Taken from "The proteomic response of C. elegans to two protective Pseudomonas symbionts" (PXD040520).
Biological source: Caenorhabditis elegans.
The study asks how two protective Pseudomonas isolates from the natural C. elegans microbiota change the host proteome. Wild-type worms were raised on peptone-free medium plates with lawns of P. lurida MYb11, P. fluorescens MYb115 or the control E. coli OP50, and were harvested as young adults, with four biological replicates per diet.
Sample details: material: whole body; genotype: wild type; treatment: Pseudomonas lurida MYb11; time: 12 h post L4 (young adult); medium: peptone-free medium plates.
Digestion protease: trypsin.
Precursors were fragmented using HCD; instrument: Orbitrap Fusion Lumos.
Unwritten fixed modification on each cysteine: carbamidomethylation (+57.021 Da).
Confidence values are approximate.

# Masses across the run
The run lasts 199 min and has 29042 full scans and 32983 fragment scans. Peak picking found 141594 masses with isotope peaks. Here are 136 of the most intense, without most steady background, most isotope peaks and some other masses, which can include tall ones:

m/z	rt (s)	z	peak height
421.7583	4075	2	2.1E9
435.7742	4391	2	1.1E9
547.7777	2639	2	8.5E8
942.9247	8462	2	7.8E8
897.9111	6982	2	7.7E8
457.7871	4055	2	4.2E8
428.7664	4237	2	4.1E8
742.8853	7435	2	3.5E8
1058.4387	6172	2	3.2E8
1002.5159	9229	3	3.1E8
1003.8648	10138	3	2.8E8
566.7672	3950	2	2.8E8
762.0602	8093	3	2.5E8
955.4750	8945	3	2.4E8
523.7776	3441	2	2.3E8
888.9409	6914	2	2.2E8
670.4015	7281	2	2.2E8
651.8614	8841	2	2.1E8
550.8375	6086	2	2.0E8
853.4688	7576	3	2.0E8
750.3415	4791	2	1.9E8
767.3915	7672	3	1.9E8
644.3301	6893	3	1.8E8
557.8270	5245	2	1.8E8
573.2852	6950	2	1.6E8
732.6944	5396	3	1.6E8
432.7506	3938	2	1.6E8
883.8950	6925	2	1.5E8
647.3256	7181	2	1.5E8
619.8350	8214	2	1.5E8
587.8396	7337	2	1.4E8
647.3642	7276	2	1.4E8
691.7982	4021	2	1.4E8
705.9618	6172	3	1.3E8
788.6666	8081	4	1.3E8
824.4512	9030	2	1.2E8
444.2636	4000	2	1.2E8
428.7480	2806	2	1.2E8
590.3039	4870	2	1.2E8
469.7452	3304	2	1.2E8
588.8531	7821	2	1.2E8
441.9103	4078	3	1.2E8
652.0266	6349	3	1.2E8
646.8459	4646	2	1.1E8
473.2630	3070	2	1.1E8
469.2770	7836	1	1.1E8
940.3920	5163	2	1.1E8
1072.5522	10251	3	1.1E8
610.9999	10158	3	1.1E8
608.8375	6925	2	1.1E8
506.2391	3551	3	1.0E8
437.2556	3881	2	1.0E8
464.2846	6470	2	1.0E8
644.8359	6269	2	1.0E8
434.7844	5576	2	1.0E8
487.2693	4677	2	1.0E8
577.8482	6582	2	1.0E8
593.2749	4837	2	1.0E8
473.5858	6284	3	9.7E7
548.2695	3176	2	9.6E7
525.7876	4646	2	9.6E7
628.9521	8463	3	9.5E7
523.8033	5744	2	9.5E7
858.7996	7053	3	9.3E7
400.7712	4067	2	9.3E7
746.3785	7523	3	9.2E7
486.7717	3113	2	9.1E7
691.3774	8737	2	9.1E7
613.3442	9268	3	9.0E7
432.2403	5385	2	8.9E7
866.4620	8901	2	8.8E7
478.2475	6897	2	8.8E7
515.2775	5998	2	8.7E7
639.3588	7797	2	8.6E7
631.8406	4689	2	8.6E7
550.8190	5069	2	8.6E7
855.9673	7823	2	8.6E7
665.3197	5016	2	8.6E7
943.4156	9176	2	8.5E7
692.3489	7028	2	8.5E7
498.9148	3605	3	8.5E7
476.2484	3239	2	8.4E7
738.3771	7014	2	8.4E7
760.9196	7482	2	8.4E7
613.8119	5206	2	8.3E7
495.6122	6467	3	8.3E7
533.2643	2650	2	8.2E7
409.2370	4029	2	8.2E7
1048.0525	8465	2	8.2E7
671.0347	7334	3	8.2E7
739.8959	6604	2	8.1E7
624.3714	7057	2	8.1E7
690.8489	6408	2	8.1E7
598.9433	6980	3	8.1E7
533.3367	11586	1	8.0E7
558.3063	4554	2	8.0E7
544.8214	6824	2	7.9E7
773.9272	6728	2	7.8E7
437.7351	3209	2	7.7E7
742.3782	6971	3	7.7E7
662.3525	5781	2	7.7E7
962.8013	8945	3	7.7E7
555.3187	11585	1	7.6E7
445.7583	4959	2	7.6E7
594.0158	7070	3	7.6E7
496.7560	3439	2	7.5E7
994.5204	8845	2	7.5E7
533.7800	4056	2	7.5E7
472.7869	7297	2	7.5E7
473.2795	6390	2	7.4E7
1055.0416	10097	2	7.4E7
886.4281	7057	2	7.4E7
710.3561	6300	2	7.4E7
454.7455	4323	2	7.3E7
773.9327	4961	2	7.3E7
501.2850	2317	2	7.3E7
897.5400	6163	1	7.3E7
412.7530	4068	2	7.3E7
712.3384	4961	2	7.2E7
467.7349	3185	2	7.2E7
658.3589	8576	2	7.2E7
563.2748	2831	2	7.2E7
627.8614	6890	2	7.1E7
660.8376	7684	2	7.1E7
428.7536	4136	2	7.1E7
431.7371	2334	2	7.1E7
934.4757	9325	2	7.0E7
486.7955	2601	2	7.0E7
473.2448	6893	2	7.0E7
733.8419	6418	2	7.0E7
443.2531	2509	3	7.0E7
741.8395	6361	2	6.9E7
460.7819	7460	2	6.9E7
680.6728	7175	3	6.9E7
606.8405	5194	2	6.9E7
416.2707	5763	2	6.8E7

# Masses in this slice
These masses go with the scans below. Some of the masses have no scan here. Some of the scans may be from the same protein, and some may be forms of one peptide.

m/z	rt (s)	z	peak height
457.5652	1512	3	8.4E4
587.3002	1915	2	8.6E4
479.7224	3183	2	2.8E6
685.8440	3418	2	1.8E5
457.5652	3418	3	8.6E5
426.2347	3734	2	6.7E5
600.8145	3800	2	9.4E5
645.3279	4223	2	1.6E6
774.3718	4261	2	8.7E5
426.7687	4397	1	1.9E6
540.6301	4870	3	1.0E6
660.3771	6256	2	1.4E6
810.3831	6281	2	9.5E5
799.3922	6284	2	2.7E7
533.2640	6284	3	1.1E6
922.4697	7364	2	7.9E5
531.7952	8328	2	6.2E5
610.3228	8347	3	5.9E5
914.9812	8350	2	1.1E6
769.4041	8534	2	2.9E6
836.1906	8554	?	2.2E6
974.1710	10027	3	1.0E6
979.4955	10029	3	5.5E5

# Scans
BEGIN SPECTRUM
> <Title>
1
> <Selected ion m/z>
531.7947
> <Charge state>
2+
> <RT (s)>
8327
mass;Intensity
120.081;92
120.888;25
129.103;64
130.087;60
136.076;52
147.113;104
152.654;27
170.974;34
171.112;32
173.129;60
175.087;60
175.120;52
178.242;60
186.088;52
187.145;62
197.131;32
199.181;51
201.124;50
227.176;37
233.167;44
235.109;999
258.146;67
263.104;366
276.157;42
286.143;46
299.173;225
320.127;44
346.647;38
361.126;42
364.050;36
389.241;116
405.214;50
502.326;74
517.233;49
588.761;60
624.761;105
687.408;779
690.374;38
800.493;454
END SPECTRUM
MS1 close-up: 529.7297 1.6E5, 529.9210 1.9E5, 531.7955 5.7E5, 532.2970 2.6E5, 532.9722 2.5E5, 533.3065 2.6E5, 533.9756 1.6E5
Suggested sequence: DFIGQLLEK
Conf.: 99%
Peak identities: 120.08 = imm. F, 129.10 = y1-H2O, 130.09 = y1-NH3, 147.11 = y1, 171.11 = IG internal, 186.09 = GQ internal, 199.18 = LL-CO internal, 227.18 = LL internal, 235.11 = a2, 258.15 = y2-H2O, 263.10 = b2, 276.16 = y2, 299.17 = IGQ internal, 389.24 = y3, 502.33 = y4, 687.41 = y6, 800.49 = y7

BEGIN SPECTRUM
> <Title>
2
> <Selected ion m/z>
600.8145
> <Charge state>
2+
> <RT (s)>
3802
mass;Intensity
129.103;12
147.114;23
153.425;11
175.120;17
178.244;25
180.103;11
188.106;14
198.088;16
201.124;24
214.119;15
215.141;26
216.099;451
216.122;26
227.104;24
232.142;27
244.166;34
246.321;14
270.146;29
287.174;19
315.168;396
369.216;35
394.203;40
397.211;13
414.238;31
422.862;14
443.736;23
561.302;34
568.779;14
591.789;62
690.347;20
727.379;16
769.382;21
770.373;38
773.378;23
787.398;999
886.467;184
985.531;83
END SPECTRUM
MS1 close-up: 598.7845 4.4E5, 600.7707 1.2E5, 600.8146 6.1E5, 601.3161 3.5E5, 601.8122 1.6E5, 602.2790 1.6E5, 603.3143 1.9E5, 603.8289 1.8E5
Suggested sequence: TNVVPETVEGR
Conf.: 99%
Peak identities: 175.12 = y1, 188.11 = a2, 198.09 = b2-H2O, 201.12 = TV internal, 214.12 = NV internal, 216.10 = b2, 227.10 = PE internal, 232.14 = y2, 287.17 = a3, 315.17 = b3, 394.20 = y7^2, 397.21 = b4-NH3, 414.24 = b4, 443.74 = y8^2, 561.30 = y5, 690.35 = y6, 769.38 = y7-H2O, 770.37 = y7-NH3, 787.40 = y7, 886.47 = y8, 985.53 = y9

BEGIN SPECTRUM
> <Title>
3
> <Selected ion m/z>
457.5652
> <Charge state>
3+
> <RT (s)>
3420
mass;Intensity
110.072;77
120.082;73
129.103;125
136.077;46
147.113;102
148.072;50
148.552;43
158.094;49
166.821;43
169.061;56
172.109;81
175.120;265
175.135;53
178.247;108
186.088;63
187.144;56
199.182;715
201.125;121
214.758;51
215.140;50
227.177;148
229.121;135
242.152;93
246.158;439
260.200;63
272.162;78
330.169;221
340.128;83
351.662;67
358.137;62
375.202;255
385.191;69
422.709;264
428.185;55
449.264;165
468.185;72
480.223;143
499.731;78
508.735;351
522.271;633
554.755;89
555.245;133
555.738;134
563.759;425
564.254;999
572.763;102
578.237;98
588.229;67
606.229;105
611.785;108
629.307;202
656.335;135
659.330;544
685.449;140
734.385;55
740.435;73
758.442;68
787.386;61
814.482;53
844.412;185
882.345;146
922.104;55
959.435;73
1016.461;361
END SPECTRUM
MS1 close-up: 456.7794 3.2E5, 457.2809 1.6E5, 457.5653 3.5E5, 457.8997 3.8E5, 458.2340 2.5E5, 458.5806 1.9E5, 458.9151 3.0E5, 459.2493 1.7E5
Suggested sequence: ILQGDGQHFEAR
Conf.: 99%
Peak identities: 110.07 = imm. H, 120.08 = imm. F, 158.09 = y1-NH3, 175.12 = y1, 186.09 = QG internal, 199.18 = a2, 227.18 = b2, 242.15 = LQ internal, 246.16 = y2, 330.17 = y5^2, 358.14 = QGDG internal, 375.20 = y3, 385.19 = y6-H2O^2, 422.71 = y7^2, 480.22 = y8^2, 499.73 = y9-H2O^2, 508.74 = y9^2, 522.27 = y4, 554.76 = b10-NH3^2, 563.76 = y10-H2O^2, 564.25 = y10-NH3^2, 572.76 = y10^2, 629.31 = y11^2, 659.33 = y5, 787.39 = y6, 844.41 = y7, 959.44 = y8, 1016.46 = y9

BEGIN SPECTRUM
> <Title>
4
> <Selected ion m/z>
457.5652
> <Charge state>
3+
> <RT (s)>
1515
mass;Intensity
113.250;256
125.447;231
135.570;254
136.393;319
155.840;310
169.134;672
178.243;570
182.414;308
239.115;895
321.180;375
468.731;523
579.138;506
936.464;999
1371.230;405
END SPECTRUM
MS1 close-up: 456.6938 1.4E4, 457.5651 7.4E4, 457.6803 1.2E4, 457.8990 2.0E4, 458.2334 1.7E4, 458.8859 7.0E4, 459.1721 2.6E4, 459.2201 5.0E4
Suggested sequence: THPVPSAAHPNDK
Conf.: 60%
Peak identities: 239.12 = b2, 468.73 = y9^2, 936.46 = y9

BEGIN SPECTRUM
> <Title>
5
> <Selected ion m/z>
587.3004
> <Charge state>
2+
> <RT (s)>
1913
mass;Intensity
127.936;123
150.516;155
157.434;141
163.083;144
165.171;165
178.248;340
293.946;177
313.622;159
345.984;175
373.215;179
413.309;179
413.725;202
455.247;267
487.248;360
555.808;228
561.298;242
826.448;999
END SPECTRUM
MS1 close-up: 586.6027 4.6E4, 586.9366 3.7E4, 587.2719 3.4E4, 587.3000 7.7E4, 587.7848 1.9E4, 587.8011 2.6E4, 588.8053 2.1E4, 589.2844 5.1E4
Suggested sequence: SLM[Oxidation]PAERPEK
Conf.: 50%
Peak identities: 373.22 = y3, 413.73 = y7^2, 487.25 = y8^2, 826.45 = y7

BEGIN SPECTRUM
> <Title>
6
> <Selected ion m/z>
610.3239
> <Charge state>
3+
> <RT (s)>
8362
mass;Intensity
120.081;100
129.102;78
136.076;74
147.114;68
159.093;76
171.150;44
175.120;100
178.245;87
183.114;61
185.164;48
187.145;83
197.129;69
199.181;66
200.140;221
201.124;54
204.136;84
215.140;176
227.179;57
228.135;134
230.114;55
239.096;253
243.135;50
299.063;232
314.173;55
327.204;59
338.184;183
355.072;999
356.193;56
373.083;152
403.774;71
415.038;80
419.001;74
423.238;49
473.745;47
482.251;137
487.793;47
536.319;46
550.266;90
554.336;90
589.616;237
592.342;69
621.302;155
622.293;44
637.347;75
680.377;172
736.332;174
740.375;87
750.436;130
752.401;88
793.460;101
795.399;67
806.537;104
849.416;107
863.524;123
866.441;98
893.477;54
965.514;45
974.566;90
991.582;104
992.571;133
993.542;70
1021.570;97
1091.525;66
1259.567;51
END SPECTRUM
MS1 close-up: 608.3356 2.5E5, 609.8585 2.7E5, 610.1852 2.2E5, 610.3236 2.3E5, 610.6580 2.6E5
Suggested sequence: NLVNLIAGGQIDAPDYR
Conf.: 99%
Peak identities: 136.08 = imm. Y, 175.12 = y1, 200.14 = a2, 228.14 = b2, 327.20 = b3, 338.18 = y2, 356.19 = GGQI internal, 423.24 = b4-H2O, 536.32 = b5-H2O, 550.27 = y4, 554.34 = b5, 621.30 = y5, 736.33 = y6, 849.42 = y7, 1091.53 = y10

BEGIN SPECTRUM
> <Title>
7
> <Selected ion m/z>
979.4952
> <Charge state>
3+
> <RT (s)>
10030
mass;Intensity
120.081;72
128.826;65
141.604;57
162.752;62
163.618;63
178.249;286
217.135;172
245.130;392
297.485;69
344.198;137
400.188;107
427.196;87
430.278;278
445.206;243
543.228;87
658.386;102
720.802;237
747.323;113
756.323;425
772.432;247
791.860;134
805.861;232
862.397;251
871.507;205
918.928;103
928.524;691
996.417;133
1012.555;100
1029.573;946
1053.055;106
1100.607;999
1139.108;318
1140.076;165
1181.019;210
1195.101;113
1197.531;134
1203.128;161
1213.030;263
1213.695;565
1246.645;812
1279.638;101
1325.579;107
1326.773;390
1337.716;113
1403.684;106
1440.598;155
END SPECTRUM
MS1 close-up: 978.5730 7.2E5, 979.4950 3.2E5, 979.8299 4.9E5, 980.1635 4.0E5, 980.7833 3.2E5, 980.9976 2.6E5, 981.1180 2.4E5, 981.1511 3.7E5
Suggested sequence: SGSNVSQGDITIQDAVLLATGVNIDVVGR plus a potassium ion in place of a proton (+37.956 Da), site not determined
Conf.: 90%
Peak identities: 427.20 = b5-H2O, 430.28 = y4, 445.21 = b5, 658.39 = y6, 772.43 = y7, 871.51 = y8, 928.52 = y9, 1012.56 = y10-NH3, 1029.57 = y10, 1100.61 = y11, 1139.11 = y22^2, 1197.53 = b12, 1203.13 = y23^2, 1213.70 = y12, 1246.65 = y24^2, 1325.58 = b13, 1326.77 = y13, 1440.60 = b14

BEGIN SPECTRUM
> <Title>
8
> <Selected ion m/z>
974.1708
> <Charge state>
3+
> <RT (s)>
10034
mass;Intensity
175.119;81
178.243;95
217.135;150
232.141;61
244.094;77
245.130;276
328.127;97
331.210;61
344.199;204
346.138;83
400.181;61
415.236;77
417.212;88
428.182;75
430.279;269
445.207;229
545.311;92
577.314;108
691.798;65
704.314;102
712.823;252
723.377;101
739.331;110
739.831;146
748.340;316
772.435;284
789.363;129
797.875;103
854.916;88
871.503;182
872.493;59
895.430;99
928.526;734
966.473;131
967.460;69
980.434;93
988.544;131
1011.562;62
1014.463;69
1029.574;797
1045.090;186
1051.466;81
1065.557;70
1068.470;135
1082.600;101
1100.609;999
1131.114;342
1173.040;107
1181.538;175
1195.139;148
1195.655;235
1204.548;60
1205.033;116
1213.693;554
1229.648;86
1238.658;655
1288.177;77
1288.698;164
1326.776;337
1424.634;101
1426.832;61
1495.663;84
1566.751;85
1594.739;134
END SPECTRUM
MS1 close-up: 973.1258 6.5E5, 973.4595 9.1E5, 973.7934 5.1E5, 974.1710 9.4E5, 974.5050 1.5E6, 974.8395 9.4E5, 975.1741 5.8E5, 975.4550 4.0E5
Suggested sequence: unknown

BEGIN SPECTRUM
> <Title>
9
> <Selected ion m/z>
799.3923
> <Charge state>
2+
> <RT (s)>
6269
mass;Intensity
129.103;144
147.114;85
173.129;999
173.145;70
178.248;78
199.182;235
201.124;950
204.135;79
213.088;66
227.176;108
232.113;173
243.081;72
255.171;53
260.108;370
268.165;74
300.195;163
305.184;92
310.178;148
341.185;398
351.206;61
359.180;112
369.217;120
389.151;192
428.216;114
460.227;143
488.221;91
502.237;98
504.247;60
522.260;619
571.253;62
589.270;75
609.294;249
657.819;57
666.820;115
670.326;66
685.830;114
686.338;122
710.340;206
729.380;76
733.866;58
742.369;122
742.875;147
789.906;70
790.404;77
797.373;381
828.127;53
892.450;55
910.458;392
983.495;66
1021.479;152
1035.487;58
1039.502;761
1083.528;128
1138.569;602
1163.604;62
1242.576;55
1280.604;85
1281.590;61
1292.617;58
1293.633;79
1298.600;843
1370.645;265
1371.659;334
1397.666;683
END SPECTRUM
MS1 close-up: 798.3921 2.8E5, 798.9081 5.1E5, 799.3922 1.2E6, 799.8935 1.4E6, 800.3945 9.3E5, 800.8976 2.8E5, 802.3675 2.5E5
Suggested sequence: TVVCVELSTSPDKY
Conf.: 99%
Peak identities: 173.13 = a2, 201.12 = b2, 213.09 = PD internal, 232.11 = VC-CO internal, 260.11 = VC internal, 300.20 = b3, 310.18 = y2, 341.19 = PDK internal, 359.18 = VVC internal, 389.15 = CVE internal, 428.22 = SPDK internal, 460.23 = b4, 488.22 = VCVE internal, 502.24 = CVEL internal, 504.25 = y4-H2O, 522.26 = y4, 609.29 = y5, 670.33 = b6-H2O, 710.34 = y6, 797.37 = y7, 892.45 = y8-H2O, 910.46 = y8, 1039.50 = y9, 1138.57 = y10, 1280.60 = y11-H2O, 1298.60 = y11, 1397.67 = y12

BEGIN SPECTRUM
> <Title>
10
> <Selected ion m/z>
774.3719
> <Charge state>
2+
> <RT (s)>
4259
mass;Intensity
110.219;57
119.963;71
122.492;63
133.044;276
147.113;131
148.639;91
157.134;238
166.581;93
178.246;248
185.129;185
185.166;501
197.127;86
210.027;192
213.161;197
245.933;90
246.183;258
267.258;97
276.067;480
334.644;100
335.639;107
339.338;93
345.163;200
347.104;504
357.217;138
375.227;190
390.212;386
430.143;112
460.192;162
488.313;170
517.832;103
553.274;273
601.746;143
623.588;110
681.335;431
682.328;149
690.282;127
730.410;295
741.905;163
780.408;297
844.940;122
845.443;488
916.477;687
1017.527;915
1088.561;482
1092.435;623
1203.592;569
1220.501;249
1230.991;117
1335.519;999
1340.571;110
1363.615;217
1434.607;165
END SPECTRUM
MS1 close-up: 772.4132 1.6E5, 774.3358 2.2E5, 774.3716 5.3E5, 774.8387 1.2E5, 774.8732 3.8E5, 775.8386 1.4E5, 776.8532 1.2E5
Suggested sequence: LACDATADNQLEVK
Conf.: 99%
Peak identities: 133.04 = imm. C(cam), 147.11 = y1, 157.13 = a2, 185.13 = b2, 246.18 = y2, 345.16 = b3, 347.10 = ACD internal, 357.22 = y3-H2O, 375.23 = y3, 460.19 = b4, 488.31 = y4, 730.41 = y6, 845.44 = y7, 916.48 = y8, 1017.53 = y9, 1088.56 = y10, 1203.59 = y11, 1363.62 = y12

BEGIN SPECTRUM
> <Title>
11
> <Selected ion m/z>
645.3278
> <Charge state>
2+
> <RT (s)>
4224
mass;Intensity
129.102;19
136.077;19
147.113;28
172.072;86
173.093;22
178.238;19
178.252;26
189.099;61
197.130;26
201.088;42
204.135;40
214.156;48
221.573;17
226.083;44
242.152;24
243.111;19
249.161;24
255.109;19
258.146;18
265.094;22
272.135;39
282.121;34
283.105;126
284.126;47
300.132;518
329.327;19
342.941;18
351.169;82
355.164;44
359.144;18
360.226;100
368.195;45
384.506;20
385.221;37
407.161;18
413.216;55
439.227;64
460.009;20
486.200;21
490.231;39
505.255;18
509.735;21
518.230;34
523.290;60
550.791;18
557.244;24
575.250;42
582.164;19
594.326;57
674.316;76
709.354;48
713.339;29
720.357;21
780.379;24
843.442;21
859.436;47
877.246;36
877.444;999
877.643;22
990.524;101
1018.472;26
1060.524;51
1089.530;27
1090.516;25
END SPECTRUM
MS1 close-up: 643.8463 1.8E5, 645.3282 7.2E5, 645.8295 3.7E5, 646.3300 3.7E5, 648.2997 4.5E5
Suggested sequence: GNQIPADAYGVGK
Conf.: 99%
Peak identities: 129.10 = y1-H2O, 136.08 = imm. Y, 147.11 = y1, 172.07 = b2, 204.14 = y2, 214.16 = QI-CO internal, 242.15 = QI internal, 243.11 = NQ internal, 272.14 = a3, 282.12 = b3-H2O, 283.11 = b3-NH3, 284.13 = PAD internal, 300.13 = b3, 355.16 = PADA internal, 360.23 = y4, 385.22 = a4, 407.16 = DAYG internal, 413.22 = b4, 439.23 = y9^2, 518.23 = PADAY internal, 523.29 = y5, 550.79 = y11-H2O^2, 575.25 = PADAYG internal, 594.33 = y6, 709.35 = y7, 859.44 = y9-H2O, 877.44 = y9, 990.52 = y10

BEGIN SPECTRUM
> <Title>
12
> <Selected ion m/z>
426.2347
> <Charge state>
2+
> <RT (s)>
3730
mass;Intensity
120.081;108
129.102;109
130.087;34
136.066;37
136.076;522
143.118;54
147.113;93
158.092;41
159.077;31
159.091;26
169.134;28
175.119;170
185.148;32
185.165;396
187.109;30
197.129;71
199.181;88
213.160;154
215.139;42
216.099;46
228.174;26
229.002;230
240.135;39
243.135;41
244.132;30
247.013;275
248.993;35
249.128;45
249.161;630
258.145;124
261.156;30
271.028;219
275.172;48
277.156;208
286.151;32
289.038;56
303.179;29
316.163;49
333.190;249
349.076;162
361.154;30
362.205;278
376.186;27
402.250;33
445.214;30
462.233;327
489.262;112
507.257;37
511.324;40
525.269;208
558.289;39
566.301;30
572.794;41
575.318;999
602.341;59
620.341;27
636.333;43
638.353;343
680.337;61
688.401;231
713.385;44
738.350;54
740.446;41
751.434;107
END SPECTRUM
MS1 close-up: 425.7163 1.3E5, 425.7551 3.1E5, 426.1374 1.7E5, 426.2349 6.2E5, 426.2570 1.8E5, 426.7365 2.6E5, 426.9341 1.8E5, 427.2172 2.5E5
Suggested sequence: YLIEGTR
Conf.: 98%
Peak identities: 136.08 = imm. Y, 158.09 = y1-NH3, 159.08 = GT internal, 175.12 = y1, 215.14 = IE-CO internal, 243.14 = IE internal, 249.16 = a2, 277.16 = b2, 316.16 = y3-NH3, 333.19 = y3, 462.23 = y4, 558.29 = b5-H2O, 575.32 = y5, 688.40 = y6
Likely co-fragmented peptide: VLLYSQK [z=2] - 147.11 = y1, 213.16 = b2, 275.17 = y2, 362.21 = y3, 525.27 = y4, 638.35 = y5, 751.43 = y6

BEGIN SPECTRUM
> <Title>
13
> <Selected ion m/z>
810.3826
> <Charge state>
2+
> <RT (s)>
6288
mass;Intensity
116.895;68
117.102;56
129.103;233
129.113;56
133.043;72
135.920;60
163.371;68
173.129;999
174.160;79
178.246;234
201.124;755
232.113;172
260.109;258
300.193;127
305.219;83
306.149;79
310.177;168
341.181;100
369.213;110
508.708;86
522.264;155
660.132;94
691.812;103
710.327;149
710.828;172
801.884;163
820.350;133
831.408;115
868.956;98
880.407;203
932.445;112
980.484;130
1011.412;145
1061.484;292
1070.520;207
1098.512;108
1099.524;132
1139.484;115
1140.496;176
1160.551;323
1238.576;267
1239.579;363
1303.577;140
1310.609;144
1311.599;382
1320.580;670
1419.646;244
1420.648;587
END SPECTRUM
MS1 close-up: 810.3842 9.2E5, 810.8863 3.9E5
Against scan 9, this peptide measures about 21.98 Da heavier. The peaks in common include that scan's b2, b3, y2 and y4. Moved by the same mass: scan 9's y9 to 1061.48, y10 to 1160.55, y11 to 1320.58, y12 to 1419.65.
Suggested sequence: TVVCVELSTSPDKY and a sodium ion in place of a proton (+21.982 Da), position not fixed by the fragments
Conf.: 90%
Peak identities: 133.04 = imm. C(cam), 173.13 = a2, 201.12 = b2, 232.11 = VC-CO internal, 260.11 = VC internal, 300.19 = b3, 310.18 = y2, 341.18 = PDK internal, 522.26 = y4, 710.33 = b6, 801.88 = prec-NH3^2, 1061.48 = y9, 1070.52 = a10, 1098.51 = b10, 1099.52 = b10 M+1, 1160.55 = y10, 1303.58 = y11-NH3, 1310.61 = b12, 1320.58 = y11, 1419.65 = y12

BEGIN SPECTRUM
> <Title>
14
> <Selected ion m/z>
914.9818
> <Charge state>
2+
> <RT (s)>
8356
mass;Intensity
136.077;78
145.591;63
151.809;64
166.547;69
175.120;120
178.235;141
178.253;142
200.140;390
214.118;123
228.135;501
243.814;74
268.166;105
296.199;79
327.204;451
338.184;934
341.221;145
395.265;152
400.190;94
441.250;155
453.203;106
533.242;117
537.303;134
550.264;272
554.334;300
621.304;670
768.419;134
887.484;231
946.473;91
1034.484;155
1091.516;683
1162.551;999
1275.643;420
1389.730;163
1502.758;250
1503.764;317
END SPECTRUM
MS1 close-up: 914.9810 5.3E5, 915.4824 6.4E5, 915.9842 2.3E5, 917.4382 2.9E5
Same neutral mass as scan 6, at another charge and at about the same time. Recurring here: that scan's b2, b3, b5, y1, y2, y4, y5 and y10.
Suggested sequence: NLVNLIAGGQIDAPDYR
Conf.: 99%
Peak identities: 136.08 = imm. Y, 175.12 = y1, 200.14 = a2, 214.12 = VN internal, 228.14 = b2, 327.20 = b3, 338.18 = y2, 341.22 = NLI internal, 441.25 = b4, 453.20 = y3, 533.24 = y4-NH3, 537.30 = b5-NH3, 550.26 = y4, 554.33 = b5, 621.30 = y5, 1034.48 = y9, 1091.52 = y10, 1162.55 = y11, 1275.64 = y12, 1502.76 = y14, 1503.76 = y14 M+1

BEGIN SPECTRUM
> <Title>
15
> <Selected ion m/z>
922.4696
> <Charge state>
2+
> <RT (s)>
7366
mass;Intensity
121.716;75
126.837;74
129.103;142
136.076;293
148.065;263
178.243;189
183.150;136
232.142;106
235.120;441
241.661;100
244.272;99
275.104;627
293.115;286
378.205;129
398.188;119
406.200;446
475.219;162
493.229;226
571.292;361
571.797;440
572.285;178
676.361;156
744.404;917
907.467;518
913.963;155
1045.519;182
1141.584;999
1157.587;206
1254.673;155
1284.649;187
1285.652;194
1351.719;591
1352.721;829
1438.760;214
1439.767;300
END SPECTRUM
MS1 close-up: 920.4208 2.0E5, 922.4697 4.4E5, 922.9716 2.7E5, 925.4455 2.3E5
Suggested sequence: [Acetyl]-SYLSPLPHYPSQSLGR
Conf.: 99%
Peak identities: 136.08 = imm. Y, 232.14 = y2, 235.12 = PH internal, 275.10 = b2-H2O, 293.12 = b2, 378.21 = a3, 406.20 = b3, 475.22 = b4-H2O, 493.23 = b4, 571.29 = y10^2, 571.80 = y10^2 M+1, 676.36 = y12^2, 744.40 = y7, 907.47 = y8, 913.96 = prec-NH3^2, 1141.58 = y10, 1254.67 = y11, 1284.65 = b11, 1285.65 = b11 M+1, 1351.72 = y12, 1352.72 = y12 M+1, 1438.76 = y13, 1439.77 = y13 M+1

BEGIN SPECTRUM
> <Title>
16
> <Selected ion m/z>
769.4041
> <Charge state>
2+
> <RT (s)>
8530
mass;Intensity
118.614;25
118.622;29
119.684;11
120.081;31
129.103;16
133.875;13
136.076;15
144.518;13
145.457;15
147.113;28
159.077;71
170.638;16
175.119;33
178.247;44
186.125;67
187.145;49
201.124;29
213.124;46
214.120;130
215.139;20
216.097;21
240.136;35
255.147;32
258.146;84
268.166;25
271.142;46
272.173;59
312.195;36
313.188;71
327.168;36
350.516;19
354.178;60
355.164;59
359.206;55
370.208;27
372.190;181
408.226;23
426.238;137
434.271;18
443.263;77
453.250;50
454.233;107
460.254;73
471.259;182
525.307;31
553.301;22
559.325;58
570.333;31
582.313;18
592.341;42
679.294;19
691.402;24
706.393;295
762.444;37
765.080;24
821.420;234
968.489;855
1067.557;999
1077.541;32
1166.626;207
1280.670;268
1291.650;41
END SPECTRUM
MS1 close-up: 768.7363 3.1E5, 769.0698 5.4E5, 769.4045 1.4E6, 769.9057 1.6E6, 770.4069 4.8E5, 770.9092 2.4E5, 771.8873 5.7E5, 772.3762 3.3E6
Suggested sequence: TGVNVVFDFVTSPR
Conf.: 99%
Peak identities: 120.08 = imm. F, 159.08 = b2, 175.12 = y1, 186.13 = VN-CO internal, 201.12 = VT internal, 214.12 = VN internal, 240.14 = b3-H2O, 255.15 = y2-NH3, 258.15 = b3, 271.14 = GVN internal, 272.17 = y2, 313.19 = VNV internal, 354.18 = b4-H2O, 355.16 = b4-NH3, 359.21 = y3, 370.21 = GVNV internal, 372.19 = b4, 443.26 = a5, 453.25 = b5-H2O, 454.23 = b5-NH3, 460.25 = y4, 471.26 = b5, 553.30 = b6-NH3, 559.33 = y5, 570.33 = b6, 706.39 = y6, 821.42 = y7, 968.49 = y8, 1067.56 = y9, 1166.63 = y10, 1280.67 = y11

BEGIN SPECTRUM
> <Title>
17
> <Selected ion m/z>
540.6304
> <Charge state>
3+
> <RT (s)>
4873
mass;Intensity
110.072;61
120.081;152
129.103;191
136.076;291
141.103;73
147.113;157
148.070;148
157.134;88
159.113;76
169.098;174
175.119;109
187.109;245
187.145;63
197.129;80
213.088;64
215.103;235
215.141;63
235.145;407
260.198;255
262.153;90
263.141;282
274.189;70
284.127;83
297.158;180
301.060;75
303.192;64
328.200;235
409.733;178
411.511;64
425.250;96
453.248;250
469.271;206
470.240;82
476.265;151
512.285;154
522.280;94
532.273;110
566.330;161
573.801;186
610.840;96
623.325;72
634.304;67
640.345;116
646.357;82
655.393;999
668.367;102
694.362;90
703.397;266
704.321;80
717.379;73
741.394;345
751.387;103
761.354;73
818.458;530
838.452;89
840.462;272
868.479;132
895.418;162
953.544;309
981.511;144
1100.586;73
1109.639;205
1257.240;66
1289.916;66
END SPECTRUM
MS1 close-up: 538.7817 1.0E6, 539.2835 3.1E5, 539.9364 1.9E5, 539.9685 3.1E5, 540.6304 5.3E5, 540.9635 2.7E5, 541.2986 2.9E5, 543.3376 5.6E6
Suggested sequence: VDPAQGVIVTQHDIK
Conf.: 99%
Peak identities: 110.07 = imm. H, 129.10 = y1-H2O, 147.11 = y1, 187.11 = a2, 215.10 = b2, 260.20 = y2, 284.13 = DPA internal, 297.16 = PAQ internal, 453.25 = PAQGV internal, 512.29 = y4, 566.33 = PAQGVI internal, 610.84 = y11-NH3^2, 640.35 = y5, 646.36 = y12-NH3^2, 703.40 = y13^2, 741.39 = y6, 840.46 = y7, 953.54 = y8, 1109.64 = y10

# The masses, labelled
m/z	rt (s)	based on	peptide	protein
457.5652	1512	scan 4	THPVPSAAHPNDK (uncertain)	sax-7, if the peptide is right
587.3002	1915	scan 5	SLM[Oxidation]PAERPEK (only a guess)	sax-7, if the peptide is right
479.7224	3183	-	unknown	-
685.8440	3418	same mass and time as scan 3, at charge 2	ILQGDGQHFEAR	NLPC_P60 domain-containing protein (G5EFE3)
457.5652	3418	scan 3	ILQGDGQHFEAR	NLPC_P60 domain-containing protein (G5EFE3)
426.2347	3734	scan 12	YLIEGTR	sax-7
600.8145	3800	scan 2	TNVVPETVEGR	sax-7
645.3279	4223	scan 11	GNQIPADAYGVGK	sax-7
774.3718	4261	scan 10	LACDATADNQLEVK	sax-7
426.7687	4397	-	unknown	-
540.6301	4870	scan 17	VDPAQGVIVTQHDIK	BCAS3 WD40 domain-containing protein (A0A486WY26)
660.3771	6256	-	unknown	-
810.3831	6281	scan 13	TVVCVELSTSPDKY with a sodium ion in place of a proton (+21.982 Da); the site is not settled	ule-5
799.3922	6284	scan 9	TVVCVELSTSPDKY	ule-5
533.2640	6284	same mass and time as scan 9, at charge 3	TVVCVELSTSPDKY	ule-5
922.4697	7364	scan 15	[Acetyl]-SYLSPLPHYPSQSLGR	azyx-1
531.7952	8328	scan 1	DFIGQLLEK	rskn-2
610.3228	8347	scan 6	NLVNLIAGGQIDAPDYR	Enoyl reductase (ER) domain-containing protein (Q23624)
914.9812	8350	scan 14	NLVNLIAGGQIDAPDYR	Enoyl reductase (ER) domain-containing protein (Q23624)
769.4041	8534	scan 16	TGVNVVFDFVTSPR	Enoyl reductase (ER) domain-containing protein (Q23624)
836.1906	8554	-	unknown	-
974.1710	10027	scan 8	unknown	-
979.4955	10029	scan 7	SGSNVSQGDITIQDAVLLATGVNIDVVGR and a potassium ion in place of a proton (+37.956 Da), position not fixed by the fragments	ule-5

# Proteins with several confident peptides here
- Scans 2, 10, 11 and 12: 4 peptides of Neuroglian (sax-7, Q53U87). These scans cover residues 395-401, 489-501, 558-571 and 846-856 of its 1331 residues. Scans 4 and 5 may belong here too.
- Scans 6, 14 and 16: 2 peptides of Enoyl reductase (ER) domain-containing protein (CELE_ZK829.7, Q23624). These scans cover residues 241-254 and 306-322 of its 372 residues.
- Scans 7, 9 and 13: 2 peptides of Uterine Lumin Expressed/locailized (ule-5, Q9XWT3). These scans cover residues 120-148 and 168-181 of its 181 residues.